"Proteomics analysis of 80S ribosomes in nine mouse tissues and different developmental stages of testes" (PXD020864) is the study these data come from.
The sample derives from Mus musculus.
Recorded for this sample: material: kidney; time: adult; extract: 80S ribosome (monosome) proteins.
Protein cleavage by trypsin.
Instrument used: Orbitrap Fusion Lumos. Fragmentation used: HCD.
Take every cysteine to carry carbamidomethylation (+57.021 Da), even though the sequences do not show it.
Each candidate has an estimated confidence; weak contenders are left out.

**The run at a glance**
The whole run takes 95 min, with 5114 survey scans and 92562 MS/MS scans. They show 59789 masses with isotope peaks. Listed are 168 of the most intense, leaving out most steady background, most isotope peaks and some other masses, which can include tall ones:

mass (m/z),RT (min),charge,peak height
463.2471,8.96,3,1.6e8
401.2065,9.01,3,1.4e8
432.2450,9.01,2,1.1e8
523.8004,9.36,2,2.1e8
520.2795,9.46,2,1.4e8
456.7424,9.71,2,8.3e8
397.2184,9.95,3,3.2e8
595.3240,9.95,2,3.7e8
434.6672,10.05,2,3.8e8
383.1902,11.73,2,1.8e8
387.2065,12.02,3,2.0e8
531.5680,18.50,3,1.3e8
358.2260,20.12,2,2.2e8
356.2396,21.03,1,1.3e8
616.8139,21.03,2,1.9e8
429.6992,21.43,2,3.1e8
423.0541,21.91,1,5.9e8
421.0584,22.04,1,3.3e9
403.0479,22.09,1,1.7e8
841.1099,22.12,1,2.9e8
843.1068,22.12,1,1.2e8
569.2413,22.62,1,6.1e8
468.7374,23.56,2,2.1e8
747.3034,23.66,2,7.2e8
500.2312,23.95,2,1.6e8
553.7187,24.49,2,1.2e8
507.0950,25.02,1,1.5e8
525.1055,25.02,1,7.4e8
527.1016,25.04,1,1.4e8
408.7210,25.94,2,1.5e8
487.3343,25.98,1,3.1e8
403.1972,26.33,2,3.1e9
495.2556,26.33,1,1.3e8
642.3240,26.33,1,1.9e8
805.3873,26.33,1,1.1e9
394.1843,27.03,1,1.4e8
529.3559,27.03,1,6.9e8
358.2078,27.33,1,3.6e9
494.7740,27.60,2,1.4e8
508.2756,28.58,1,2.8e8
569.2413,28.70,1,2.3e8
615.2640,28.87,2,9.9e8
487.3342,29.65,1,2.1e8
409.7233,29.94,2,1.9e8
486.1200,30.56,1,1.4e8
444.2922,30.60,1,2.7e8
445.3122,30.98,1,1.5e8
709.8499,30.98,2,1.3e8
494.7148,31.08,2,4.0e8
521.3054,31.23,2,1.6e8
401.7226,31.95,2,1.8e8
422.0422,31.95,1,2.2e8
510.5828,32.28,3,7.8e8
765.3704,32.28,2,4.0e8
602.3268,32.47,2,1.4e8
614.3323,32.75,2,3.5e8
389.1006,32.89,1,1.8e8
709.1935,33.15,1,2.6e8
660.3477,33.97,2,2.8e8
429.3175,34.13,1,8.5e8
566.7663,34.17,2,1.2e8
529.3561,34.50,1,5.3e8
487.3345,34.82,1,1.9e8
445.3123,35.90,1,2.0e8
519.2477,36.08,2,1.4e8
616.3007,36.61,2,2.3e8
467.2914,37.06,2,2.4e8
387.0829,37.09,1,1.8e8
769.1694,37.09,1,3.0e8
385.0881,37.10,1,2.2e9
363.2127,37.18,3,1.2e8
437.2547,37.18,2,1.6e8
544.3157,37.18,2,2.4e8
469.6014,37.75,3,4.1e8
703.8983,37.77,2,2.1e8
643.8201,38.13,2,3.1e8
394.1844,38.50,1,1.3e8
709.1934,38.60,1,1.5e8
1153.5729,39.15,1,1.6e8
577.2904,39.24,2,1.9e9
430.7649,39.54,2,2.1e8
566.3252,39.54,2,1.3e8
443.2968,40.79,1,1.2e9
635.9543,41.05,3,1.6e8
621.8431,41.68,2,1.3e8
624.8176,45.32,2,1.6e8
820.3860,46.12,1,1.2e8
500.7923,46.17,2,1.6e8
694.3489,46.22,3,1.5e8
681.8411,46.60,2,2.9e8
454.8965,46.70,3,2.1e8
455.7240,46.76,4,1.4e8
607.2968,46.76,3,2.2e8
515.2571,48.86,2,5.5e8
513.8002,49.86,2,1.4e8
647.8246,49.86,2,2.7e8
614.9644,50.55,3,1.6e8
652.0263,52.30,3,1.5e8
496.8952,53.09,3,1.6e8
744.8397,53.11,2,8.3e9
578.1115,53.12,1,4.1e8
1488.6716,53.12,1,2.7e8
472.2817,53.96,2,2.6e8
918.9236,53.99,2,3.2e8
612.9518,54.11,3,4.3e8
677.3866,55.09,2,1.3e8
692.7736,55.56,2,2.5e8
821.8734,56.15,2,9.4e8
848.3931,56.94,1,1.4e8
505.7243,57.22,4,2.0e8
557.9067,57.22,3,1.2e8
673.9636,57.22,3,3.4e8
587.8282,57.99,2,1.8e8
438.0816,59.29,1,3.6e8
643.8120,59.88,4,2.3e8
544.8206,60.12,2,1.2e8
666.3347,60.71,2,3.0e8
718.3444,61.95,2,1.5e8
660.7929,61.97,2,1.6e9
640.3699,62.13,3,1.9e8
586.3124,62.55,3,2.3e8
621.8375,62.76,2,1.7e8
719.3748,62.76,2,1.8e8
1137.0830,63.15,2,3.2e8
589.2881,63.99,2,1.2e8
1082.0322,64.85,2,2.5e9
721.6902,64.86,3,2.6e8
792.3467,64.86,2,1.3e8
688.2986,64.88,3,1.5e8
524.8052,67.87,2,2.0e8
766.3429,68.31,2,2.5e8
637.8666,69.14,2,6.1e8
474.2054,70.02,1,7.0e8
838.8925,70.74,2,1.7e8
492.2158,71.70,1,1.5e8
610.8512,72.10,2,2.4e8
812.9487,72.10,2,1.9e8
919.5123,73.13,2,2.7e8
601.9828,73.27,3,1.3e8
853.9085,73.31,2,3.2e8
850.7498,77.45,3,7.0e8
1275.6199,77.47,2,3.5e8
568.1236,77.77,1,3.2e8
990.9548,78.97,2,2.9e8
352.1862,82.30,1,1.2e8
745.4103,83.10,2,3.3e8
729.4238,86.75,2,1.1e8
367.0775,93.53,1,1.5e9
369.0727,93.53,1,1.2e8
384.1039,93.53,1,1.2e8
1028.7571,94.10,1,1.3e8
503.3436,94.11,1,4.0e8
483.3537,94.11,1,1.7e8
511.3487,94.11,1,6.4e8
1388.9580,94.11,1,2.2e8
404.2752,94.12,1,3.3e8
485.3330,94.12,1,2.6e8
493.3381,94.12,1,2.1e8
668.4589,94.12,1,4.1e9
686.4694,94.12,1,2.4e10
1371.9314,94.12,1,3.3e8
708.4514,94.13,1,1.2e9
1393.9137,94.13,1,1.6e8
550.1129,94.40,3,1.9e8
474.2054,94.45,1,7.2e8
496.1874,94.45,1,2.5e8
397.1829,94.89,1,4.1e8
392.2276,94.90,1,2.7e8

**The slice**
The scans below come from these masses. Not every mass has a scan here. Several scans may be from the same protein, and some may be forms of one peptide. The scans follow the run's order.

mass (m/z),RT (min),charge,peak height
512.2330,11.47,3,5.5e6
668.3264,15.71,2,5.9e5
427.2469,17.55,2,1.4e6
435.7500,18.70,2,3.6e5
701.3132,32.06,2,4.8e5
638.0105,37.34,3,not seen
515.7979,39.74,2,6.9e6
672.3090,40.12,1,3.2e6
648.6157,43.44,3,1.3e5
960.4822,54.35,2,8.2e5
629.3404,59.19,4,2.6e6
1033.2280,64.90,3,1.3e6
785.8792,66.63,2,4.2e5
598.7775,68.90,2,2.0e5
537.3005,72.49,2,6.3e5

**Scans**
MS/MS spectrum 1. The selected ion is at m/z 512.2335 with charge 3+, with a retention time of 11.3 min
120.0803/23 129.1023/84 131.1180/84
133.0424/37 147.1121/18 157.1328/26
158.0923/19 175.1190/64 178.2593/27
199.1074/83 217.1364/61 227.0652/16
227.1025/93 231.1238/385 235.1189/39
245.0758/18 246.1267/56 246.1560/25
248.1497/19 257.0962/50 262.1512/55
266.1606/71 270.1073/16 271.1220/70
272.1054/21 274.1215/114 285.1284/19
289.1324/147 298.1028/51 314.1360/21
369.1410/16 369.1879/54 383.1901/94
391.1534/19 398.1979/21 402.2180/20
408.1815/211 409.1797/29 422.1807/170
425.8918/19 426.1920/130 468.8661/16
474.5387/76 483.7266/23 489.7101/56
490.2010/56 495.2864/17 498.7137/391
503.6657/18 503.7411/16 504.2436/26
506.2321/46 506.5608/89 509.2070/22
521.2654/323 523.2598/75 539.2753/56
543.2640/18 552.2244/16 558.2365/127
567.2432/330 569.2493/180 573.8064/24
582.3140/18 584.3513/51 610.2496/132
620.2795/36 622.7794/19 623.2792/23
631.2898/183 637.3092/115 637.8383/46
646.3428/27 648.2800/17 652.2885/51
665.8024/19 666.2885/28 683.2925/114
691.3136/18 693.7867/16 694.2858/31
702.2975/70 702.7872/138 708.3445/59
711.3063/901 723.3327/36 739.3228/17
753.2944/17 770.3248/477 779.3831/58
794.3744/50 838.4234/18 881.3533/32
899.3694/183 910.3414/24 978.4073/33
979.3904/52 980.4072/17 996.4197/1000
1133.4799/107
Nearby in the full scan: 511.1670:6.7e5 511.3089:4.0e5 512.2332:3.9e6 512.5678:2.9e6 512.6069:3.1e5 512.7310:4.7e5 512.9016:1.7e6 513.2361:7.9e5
Fragment matches: 120.0803 -> imm(F), 133.0424 -> imm(C(cam)), 158.0923 -> y1-NH3+, 175.1190 -> y1+, 199.1074 -> internal PE-CO, 227.1025 -> internal PE, 235.1189 -> internal HP, 246.1267 -> a2+, 262.1512 -> y2+, 266.1606 -> internal KH, 274.1215 -> b2+, 285.1284 -> y4++, 289.1324 -> internal CK, 314.1360 -> internal PES, 383.1901 -> b6++, 402.2180 -> b3+, 422.1807 -> y3+, 426.1920 -> internal CKH, 474.5387 -> y11+++, 483.7266 -> b8++, 489.7101 -> y8-H2O++, 490.2010 -> y8-NH3++, 498.7137 -> y8++, 506.2321 -> prec-H2O+++, 506.5608 -> prec-NH3+++, 521.2654 -> b4-H2O+, 539.2753 -> b4+, 552.2244 -> y4-NH3+, 558.2365 -> y9-H2O++, 567.2432 -> y9++, 569.2493 -> y4+, 622.7794 -> y10-NH3++, 623.2792 -> y10-NH3++ M+1, 631.2898 -> y10++, 683.2925 -> y5+, 702.2975 -> y11-H2O++, 702.7872 -> y11-NH3++, 711.3063 -> y11++, 753.2944 -> y6-NH3+, 770.3248 -> y6+, 881.3533 -> y7-H2O+, 899.3694 -> y7+, 978.4073 -> y8-H2O+, 979.3904 -> y8-NH3+, 996.4197 -> y8+, 1133.4799 -> y9+
Suggested sequence: ICKHPESNFCSR
Match confidence: 99%
Alternatives: none in contention

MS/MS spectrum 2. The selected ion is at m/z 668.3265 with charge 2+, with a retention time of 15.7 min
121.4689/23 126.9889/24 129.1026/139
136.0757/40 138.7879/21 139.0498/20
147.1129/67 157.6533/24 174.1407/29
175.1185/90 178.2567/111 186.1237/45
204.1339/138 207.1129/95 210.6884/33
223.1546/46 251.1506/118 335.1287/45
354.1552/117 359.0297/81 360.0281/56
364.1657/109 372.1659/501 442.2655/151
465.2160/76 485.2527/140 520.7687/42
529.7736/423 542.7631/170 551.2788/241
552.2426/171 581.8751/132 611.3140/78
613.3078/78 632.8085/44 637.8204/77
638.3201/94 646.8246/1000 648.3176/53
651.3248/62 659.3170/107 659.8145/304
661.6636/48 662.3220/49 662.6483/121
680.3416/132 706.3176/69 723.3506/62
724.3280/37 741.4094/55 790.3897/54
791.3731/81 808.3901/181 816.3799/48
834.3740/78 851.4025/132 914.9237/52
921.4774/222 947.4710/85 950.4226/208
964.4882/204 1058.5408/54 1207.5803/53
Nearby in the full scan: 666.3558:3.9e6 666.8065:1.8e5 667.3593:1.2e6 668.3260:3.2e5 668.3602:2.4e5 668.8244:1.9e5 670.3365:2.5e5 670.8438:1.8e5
Fragment matches: 129.1026 -> y1-H2O+, 136.0757 -> imm(Y), 147.1129 -> y1+, 186.1237 -> y2-H2O+, 204.1339 -> y2+, 207.1129 -> a2+, 223.1546 -> internal HL-CO, 251.1506 -> internal HL, 354.1552 -> b3-H2O+, 364.1657 -> y3+, 372.1659 -> b3+, 465.2160 -> y4+, 485.2527 -> b4+, 542.7631 -> y9-NH3++, 551.2788 -> y9++, 552.2426 -> y5+, 613.3078 -> b5+, 632.8085 -> y10++, 659.3170 -> prec-H2O++, 659.8145 -> prec-NH3++, 706.3176 -> y6-NH3+, 723.3506 -> y6+, 834.3740 -> y7-NH3+, 851.4025 -> y7+, 947.4710 -> y8-NH3+, 964.4882 -> y8+
Suggested sequence: AYHLQK[Carbamyl]STCGK
Match confidence: 90%
Alternatives: none in contention

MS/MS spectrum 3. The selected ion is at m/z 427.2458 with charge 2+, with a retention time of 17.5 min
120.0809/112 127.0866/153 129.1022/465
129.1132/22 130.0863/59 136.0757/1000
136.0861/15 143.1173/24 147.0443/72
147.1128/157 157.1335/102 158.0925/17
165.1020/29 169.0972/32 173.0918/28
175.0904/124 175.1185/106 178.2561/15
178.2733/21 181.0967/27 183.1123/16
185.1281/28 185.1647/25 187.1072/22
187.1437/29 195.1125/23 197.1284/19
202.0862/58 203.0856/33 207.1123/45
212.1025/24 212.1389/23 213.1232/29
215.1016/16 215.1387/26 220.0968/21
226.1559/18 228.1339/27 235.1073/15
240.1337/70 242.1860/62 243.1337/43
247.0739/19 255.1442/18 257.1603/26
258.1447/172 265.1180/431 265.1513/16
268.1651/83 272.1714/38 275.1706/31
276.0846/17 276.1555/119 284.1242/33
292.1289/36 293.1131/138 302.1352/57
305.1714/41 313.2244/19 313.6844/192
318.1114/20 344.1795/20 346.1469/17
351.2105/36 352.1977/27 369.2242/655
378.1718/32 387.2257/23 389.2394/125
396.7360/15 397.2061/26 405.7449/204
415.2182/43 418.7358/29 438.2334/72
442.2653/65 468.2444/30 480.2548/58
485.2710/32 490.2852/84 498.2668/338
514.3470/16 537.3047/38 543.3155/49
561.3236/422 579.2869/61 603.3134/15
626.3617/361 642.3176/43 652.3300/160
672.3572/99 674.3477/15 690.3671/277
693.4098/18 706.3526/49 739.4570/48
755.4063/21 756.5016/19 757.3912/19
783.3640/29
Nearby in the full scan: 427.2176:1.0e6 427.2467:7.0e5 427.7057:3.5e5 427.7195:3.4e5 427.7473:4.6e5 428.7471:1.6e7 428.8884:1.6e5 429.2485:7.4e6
Fragment matches: 129.1132 -> imm(R), 158.0925 -> y1-NH3+, 175.1185 -> y1+, 228.1339 -> b2+, 255.1442 -> y2-NH3+, 272.1714 -> y2+, 305.1714 -> y5-NH3++, 313.6844 -> y5++, 351.2105 -> y3-H2O+, 352.1977 -> y3-NH3+, 369.2242 -> y3+, 418.7358 -> prec-NH3++, 468.2444 -> b4-NH3+, 480.2548 -> y4-H2O+, 485.2710 -> b4+, 498.2668 -> y4+, 626.3617 -> y5+
Suggested sequence: NLKEPPR
Match confidence: 99%
Alternatives: none in contention
Apparently also in the isolation window: AMDVYQK, 2+, precursor 427.71. Ions: 147.1128 -> y1+, 203.0856 -> b2+, 275.1706 -> y2+, 318.1114 -> b3+, 438.2334 -> y3+, 537.3047 -> y4+, 652.3300 -> y5+

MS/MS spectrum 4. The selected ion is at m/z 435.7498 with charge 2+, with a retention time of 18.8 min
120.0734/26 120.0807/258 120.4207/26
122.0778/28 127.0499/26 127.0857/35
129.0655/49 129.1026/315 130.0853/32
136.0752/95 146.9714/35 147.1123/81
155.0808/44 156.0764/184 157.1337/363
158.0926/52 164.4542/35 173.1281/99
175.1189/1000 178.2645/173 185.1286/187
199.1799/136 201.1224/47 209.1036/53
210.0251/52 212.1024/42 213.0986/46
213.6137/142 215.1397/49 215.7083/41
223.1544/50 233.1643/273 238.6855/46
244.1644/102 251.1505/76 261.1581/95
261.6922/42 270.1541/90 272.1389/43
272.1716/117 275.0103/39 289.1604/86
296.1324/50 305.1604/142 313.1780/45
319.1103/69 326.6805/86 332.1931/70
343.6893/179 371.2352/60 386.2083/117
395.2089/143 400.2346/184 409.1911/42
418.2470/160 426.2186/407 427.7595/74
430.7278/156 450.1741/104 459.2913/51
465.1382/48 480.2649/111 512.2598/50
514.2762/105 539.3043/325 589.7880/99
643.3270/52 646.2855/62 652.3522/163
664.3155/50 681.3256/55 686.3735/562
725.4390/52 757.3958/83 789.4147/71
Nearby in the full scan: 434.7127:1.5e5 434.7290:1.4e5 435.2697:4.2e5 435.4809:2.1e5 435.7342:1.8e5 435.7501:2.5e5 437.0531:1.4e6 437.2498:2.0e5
Fragment matches: 120.0807 -> imm(F), 157.1337 -> a2+, 158.0926 -> y1-NH3+, 175.1189 -> y1+, 185.1286 -> b2+, 223.1544 -> internal LH-CO, 233.1643 -> internal LF-CO, 251.1505 -> internal LH, 261.1581 -> internal LF, 270.1541 -> y4++, 272.1389 -> y2-NH3+, 289.1604 -> y2+, 332.1931 -> b3+, 343.6893 -> y5++, 400.2346 -> y6++, 409.1911 -> y3-NH3+, 426.2186 -> y3+, 512.2598 -> internal FLHN, 539.3043 -> y4+, 686.3735 -> y5+
Suggested sequence: ALFLHNR
Match confidence: 99%
Alternatives: none in contention

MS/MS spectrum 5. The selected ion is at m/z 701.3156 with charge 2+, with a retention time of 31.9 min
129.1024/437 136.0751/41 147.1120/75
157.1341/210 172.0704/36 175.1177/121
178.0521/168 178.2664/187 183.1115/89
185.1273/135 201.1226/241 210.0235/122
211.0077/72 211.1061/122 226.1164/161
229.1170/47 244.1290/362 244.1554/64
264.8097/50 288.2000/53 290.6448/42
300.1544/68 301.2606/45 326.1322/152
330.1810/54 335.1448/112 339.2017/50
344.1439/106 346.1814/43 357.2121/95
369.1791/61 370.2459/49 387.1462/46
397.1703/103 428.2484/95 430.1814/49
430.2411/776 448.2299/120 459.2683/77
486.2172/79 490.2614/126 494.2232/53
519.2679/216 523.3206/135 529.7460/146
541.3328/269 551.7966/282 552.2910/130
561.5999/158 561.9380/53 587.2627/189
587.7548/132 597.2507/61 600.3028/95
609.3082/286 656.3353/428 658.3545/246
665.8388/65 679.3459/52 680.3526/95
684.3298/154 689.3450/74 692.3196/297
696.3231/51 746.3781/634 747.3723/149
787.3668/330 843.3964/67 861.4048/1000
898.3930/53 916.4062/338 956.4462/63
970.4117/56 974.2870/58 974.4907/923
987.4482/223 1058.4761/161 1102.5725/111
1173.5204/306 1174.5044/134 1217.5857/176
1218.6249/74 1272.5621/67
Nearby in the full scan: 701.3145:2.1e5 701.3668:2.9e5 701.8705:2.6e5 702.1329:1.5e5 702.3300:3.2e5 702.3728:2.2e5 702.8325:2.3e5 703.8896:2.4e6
Fragment matches: 175.1177 -> y1+, 201.1226 -> a2+, 211.1061 -> b2-H2O+, 229.1170 -> b2+, 326.1322 -> b3-H2O+, 335.1448 -> y2+, 344.1439 -> b3+, 387.1462 -> internal DAAE, 397.1703 -> b4-H2O+, 448.2299 -> y3+, 486.2172 -> b5+, 494.2232 -> y8++, 519.2679 -> y4+, 529.7460 -> y9++, 587.2627 -> y10++, 597.2507 -> b6-H2O+, 656.3353 -> y5+, 692.3196 -> prec-H2O++, 787.3668 -> y6+, 898.3930 -> y7-H2O+, 916.4062 -> y7+, 970.4117 -> y8-NH3+, 987.4482 -> y8+, 1058.4761 -> y9+, 1173.5204 -> y10+, 1272.5621 -> y11+
Suggested sequence: EVDAAEMHAICR
Match confidence: 99%
Alternatives: none in contention

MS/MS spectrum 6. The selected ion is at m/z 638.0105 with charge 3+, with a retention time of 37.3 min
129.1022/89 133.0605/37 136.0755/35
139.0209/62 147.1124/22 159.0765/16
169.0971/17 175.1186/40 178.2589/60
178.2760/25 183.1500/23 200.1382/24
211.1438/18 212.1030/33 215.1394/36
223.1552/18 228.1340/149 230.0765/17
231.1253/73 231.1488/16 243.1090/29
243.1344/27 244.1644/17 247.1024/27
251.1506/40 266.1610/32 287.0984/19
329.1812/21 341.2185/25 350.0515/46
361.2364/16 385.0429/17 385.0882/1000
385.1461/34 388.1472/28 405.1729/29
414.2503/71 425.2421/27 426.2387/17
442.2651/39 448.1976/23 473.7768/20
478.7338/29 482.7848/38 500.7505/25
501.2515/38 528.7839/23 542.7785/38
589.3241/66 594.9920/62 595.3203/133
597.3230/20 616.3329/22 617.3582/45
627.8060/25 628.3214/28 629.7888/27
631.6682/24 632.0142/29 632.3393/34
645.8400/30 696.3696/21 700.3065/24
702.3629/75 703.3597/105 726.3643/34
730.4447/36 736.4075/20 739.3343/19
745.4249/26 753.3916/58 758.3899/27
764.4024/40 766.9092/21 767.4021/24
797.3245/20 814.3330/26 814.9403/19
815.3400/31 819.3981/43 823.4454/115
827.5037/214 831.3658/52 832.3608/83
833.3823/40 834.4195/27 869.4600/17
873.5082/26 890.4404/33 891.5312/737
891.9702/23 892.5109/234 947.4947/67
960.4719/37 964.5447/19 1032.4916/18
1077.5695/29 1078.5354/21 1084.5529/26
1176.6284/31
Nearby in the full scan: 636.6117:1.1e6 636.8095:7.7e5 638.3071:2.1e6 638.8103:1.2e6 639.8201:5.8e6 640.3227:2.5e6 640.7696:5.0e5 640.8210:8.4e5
Fragment matches: 175.1186 -> y1+, 266.1610 -> b2+, 361.2364 -> b3-H2O+, 414.2503 -> y7++, 473.7768 -> y8-H2O++, 482.7848 -> y8++, 542.7785 -> b9++, 617.3582 -> y5+, 632.0142 -> prec-NH3+++, 645.8400 -> y11++, 730.4447 -> y6+, 753.3916 -> b13-NH3++, 758.3899 -> y13-NH3++, 766.9092 -> y13++, 814.9403 -> y14-NH3++, 823.4454 -> y14++, 827.5037 -> y7+, 891.9702 -> y15++, 947.4947 -> b8+, 964.5447 -> y8+, 1084.5529 -> b9+, 1176.6284 -> y10+
Suggested sequence: KHLEINPDHPIVETLR via the M+1 peak
Match confidence: 55%
Alternatives: none in contention

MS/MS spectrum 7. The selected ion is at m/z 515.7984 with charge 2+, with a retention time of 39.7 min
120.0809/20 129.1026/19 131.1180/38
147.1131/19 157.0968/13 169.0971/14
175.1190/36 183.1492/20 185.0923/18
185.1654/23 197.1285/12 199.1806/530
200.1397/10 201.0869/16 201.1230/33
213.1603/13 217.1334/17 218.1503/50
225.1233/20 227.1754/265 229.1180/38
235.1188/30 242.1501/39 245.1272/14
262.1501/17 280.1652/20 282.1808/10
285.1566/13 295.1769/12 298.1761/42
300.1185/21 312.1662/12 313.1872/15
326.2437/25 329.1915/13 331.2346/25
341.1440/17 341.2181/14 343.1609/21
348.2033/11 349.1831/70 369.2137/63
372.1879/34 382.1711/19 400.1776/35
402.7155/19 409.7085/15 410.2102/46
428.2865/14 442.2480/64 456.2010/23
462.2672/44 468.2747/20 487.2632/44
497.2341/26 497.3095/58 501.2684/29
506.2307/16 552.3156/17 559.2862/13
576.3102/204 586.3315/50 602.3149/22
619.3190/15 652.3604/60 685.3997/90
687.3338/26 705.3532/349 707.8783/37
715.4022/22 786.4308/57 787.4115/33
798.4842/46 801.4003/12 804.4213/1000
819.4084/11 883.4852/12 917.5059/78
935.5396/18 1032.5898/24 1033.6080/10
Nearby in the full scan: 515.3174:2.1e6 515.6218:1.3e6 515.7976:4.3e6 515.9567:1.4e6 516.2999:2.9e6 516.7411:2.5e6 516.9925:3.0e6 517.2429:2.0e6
Fragment matches: 175.1190 -> y1+, 185.1654 -> internal IV-CO, 199.1806 -> a2+, 201.1230 -> internal LS, 213.1603 -> internal IV, 227.1754 -> b2+, 229.1180 -> internal VE, 245.1272 -> y2-NH3+, 262.1501 -> y2+, 326.2437 -> b3+, 343.1609 -> internal VEN, 349.1831 -> y3+, 402.7155 -> y7++, 462.2672 -> y4+, 559.2862 -> y5-NH3+, 576.3102 -> y5+, 705.3532 -> y6+, 804.4213 -> y7+, 917.5059 -> y8+
Suggested sequence: LIVENLSSR
Match confidence: 99%
Alternatives: none in contention
Apparently also in the isolation window: LQAEAPHIVVGTPGR, 3+, precursor 515.62. Ions: 242.1501 -> b2+, 313.1872 -> b3+, 329.1915 -> y3+, 487.2632 -> y5+, 586.3315 -> y6+, 685.3997 -> y7+, 798.4842 -> y8+, 935.5396 -> y9+, 1032.5898 -> y10+

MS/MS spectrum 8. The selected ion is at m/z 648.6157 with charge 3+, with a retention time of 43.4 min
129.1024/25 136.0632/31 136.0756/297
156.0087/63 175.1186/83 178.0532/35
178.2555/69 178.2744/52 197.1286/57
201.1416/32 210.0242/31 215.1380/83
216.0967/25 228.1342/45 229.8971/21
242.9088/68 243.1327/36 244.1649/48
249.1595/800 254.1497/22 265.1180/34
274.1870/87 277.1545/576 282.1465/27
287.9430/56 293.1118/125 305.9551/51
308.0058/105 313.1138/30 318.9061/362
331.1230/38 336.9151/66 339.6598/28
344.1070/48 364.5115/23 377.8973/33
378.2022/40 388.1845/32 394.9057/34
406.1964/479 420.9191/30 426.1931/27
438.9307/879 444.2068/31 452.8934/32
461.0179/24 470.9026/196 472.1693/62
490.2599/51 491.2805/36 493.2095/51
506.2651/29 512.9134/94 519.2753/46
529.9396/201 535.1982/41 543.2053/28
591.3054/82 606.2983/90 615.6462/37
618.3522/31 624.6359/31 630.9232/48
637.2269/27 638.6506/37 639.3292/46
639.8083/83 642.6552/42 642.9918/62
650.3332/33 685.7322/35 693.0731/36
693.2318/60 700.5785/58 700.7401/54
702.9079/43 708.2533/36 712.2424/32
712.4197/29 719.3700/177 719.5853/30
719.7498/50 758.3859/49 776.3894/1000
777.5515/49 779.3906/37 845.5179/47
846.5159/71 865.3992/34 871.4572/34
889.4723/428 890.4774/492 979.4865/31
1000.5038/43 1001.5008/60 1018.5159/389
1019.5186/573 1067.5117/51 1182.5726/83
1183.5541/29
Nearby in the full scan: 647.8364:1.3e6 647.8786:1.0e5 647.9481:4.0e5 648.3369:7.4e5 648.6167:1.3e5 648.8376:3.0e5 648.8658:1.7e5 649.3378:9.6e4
Fragment matches: no assignments
Suggested sequence: no peptide assigned

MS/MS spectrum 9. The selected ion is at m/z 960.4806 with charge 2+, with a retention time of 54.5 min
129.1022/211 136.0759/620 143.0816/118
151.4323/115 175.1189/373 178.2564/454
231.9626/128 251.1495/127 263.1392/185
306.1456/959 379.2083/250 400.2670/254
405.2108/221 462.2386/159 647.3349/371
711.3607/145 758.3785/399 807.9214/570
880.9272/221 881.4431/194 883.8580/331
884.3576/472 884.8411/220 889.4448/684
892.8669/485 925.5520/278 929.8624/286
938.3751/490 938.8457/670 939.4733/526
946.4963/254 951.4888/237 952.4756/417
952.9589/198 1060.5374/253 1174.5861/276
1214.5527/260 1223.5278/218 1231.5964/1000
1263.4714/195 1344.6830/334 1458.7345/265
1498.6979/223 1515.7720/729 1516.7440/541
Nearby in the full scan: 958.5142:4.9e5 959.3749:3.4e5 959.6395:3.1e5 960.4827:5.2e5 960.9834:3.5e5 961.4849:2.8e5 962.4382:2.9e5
Fragment matches: 136.0759 -> imm(Y), 143.0816 -> b1+, 175.1189 -> y1+, 263.1392 -> internal YV, 306.1456 -> b2+, 405.2108 -> b3+, 462.2386 -> b4+, 647.3349 -> y5+, 758.3785 -> y14++, 807.9214 -> y15++, 880.9272 -> y16-NH3++, 889.4448 -> y16++, 946.4963 -> y8+, 951.4888 -> prec-H2O++, 1060.5374 -> y9+, 1174.5861 -> y10+, 1231.5964 -> y11+, 1344.6830 -> y12+, 1458.7345 -> y13+, 1515.7720 -> y14+
Suggested sequence: [Carbamyl]-VYVGNLGNNGNKTELER
Match confidence: 85%
Alternatives: none in contention

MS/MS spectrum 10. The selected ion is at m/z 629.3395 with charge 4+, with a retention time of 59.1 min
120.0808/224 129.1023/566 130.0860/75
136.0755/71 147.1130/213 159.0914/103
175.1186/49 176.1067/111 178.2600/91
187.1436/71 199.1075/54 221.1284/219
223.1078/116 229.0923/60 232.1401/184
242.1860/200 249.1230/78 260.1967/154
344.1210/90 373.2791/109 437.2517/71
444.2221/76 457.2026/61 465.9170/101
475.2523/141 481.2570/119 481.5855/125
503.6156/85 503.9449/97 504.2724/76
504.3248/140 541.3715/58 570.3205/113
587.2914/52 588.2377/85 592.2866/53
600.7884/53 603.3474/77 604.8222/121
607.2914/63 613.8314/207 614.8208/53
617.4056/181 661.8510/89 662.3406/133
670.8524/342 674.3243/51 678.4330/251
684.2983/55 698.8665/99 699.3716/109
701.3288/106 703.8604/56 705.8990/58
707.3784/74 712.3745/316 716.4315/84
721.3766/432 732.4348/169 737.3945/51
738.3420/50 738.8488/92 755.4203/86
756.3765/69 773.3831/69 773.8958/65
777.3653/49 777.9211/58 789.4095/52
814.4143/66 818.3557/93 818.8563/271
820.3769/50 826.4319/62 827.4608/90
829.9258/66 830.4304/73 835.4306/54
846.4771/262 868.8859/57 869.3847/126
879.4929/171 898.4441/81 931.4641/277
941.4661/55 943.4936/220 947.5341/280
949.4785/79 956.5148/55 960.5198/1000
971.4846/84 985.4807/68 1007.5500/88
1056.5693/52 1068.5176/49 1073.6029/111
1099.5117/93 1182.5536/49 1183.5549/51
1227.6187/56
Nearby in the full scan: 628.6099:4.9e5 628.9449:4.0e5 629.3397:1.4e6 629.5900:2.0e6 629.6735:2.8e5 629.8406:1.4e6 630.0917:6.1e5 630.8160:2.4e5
Fragment matches: no assignments
Suggested sequence: none found

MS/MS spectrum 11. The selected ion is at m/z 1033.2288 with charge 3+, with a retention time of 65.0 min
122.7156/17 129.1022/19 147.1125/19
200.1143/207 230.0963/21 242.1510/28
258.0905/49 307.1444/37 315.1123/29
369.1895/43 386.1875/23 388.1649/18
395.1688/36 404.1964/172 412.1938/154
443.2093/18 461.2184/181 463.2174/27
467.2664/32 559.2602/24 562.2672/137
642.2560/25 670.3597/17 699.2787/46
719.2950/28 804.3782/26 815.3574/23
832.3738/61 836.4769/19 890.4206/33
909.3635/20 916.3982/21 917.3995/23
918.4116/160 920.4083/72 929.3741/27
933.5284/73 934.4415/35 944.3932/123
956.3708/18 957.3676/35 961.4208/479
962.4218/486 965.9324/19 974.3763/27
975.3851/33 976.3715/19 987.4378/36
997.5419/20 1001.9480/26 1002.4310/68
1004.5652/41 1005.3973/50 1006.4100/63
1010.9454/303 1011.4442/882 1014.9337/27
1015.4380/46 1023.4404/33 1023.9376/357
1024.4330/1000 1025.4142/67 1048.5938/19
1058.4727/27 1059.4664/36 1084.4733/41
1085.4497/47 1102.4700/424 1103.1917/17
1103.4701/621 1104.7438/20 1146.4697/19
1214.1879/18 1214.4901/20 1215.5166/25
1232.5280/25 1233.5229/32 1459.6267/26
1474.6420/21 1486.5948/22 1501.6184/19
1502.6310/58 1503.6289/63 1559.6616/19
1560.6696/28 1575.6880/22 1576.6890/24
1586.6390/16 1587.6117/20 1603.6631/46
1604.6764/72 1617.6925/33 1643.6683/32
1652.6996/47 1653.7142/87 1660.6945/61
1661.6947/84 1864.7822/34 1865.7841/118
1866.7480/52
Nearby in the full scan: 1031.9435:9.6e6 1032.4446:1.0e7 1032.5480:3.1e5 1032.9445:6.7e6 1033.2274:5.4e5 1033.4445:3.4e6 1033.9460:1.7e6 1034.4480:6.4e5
Fragment matches: 242.1510 -> b3+, 467.2664 -> y8++, 670.3597 -> b6+, 836.4769 -> y7+, 933.5284 -> y8+, 1004.5652 -> y9+, 1048.5938 -> b9+
Suggested sequence: AAVLWELHKPFTIEDIEVAPPKAHEVR via the M+2 peak
Match confidence: 60%
Alternatives: none in contention

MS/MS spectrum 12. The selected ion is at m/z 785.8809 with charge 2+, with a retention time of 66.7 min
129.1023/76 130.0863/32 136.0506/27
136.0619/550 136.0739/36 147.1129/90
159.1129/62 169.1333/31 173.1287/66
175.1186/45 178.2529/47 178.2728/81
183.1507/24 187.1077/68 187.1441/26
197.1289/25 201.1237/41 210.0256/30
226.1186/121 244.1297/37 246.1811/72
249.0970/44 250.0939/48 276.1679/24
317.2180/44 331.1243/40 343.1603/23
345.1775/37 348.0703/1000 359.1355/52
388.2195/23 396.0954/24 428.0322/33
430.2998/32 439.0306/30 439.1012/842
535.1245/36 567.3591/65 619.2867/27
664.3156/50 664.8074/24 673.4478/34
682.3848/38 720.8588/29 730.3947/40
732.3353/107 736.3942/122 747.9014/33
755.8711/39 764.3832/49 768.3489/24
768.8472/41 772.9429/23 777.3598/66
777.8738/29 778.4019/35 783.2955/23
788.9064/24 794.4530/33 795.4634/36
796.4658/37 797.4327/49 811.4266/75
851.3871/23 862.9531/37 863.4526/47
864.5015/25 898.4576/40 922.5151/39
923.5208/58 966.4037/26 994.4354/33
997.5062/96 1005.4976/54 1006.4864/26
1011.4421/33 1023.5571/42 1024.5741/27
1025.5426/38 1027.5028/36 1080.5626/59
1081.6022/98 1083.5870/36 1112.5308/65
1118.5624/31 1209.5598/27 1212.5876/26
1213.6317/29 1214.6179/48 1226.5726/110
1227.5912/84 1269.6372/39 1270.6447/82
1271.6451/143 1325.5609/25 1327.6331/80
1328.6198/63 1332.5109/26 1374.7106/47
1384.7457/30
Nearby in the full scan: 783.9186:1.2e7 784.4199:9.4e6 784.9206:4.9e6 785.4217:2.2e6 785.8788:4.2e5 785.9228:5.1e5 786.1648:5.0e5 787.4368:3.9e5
Fragment matches: 129.1023 -> y1-H2O+, 130.0863 -> y1-NH3+, 147.1129 -> y1+, 226.1186 -> b2-H2O+, 244.1297 -> b2+, 246.1811 -> y2+, 317.2180 -> y3+, 345.1775 -> b3+, 430.2998 -> y4+, 567.3591 -> y5+, 664.3156 -> y11++, 682.3848 -> y6+, 720.8588 -> y12++, 777.3598 -> prec-NH3++, 811.4266 -> y7+, 997.5062 -> y8+, 1112.5308 -> y9+, 1209.5598 -> y10-NH3+, 1226.5726 -> y10+, 1325.5609 -> b11+, 1327.6331 -> y11+
Suggested sequence: [Carbamyl]-SLTNDWEDHLAVK
Match confidence: 90%
Alternatives: none in contention

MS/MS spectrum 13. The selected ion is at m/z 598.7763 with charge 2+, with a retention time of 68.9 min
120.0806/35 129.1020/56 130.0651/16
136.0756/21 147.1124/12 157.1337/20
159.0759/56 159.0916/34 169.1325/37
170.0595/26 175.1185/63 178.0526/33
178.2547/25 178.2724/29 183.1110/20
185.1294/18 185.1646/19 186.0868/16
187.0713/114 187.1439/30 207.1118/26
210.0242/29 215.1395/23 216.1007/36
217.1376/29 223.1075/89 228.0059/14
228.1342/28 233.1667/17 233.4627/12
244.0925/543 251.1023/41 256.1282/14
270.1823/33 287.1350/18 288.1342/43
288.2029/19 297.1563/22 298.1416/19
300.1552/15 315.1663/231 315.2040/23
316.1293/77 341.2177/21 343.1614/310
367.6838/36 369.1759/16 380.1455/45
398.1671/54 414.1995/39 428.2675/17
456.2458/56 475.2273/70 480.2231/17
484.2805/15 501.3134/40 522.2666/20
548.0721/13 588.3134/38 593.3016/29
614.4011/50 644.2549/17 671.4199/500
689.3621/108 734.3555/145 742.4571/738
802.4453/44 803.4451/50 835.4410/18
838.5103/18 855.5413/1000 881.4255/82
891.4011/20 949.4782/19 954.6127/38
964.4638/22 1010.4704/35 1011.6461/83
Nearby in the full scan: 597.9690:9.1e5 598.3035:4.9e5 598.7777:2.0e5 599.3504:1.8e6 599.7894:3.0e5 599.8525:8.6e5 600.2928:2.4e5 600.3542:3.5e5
Fragment matches: 120.0806 -> imm(F), 159.0916 -> imm(W), 175.1185 -> y1+, 288.1342 -> a2+, 316.1293 -> b2+, 367.6838 -> y6++, 734.3555 -> y6+, 881.4255 -> y7+, 1010.4704 -> y8+
Suggested sequence: WEFPNFNSR
Match confidence: 40%
Alternatives: none in contention
Apparently also in the isolation window: DAGVIAGLNVLR, 2+, precursor 599.35. Ions: 187.0713 -> b2+, 244.0925 -> b3+, 288.2029 -> y2+, 343.1614 -> b4+, 456.2458 -> b5+, 501.3134 -> y4+, 614.4011 -> y5+, 671.4199 -> y6+, 742.4571 -> y7+, 855.5413 -> y8+, 954.6127 -> y9+

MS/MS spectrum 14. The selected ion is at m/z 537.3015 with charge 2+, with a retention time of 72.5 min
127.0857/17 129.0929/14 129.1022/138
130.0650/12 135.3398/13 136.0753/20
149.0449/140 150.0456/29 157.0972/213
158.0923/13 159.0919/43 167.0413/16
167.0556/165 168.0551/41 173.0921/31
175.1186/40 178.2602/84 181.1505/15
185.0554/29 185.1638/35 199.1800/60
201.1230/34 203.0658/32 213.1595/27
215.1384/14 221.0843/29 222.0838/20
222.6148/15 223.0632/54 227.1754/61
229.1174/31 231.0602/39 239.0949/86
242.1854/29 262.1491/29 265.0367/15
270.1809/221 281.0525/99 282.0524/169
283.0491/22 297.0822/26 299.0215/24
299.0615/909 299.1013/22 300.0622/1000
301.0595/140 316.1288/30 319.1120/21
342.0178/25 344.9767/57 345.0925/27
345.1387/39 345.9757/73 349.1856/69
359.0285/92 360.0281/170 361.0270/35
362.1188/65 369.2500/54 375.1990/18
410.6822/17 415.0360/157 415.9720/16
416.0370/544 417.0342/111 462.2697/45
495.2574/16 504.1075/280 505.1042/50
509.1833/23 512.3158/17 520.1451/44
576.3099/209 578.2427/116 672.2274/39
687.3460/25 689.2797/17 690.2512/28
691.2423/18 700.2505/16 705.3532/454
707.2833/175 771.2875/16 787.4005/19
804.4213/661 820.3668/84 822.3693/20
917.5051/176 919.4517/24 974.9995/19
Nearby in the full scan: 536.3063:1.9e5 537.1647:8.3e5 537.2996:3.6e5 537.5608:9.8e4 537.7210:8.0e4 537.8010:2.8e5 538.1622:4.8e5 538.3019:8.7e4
Relative to scan 7, this peptide measures about 43.01 Da heavier. Recurring here: that scan's y1+, y2+, y3+, y4+, y5+, y6+, y7+ and y8+. Moved by the same mass: that scan's b2+ to 270.1809, b3+ to 369.2500.
Fragment matches: 129.1022 -> a1+, 157.0972 -> b1+, 158.0923 -> y1-NH3+, 175.1186 -> y1+, 242.1854 -> a2+, 262.1491 -> y2+, 270.1809 -> b2+, 349.1856 -> y3+, 369.2500 -> b3+, 462.2697 -> y4+, 576.3099 -> y5+, 687.3460 -> y6-H2O+, 705.3532 -> y6+, 787.4005 -> y7-NH3+, 804.4213 -> y7+, 917.5051 -> y8+
Suggested sequence: [Carbamyl]-LIVENLSSR
Match confidence: 85%
Alternatives: none in contention

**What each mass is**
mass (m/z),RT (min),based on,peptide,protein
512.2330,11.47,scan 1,ICKHPESNFCSR,Adh1
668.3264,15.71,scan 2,AYHLQK[Carbamyl]STCGK,Rpl37
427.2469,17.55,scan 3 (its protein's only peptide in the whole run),NLKEPPR,Fstl4 (rests on one peptide)
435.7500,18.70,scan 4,ALFLHNR,Itgav
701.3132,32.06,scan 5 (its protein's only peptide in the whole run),EVDAAEMHAICR,Sod3 (rests on one peptide)
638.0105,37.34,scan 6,KHLEINPDHPIVETLR via the M+1 peak (uncertain),"Hsp90ab1, if the peptide is right"
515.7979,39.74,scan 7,LIVENLSSR,Srsf4 (or a close relative)
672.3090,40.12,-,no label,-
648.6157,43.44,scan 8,no label,-
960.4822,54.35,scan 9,[Carbamyl]-VYVGNLGNNGNKTELER,Srsf3
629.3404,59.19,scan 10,no label,-
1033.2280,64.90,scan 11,AAVLWELHKPFTIEDIEVAPPKAHEVR via the M+2 peak (uncertain),"Adh1, if the peptide is right"
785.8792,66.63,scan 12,[Carbamyl]-SLTNDWEDHLAVK,Hsp90ab1
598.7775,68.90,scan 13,WEFPNFNSR (only a guess),"Tbrg4, if the peptide is right"
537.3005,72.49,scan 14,[Carbamyl]-LIVENLSSR,Srsf4 (or a close relative)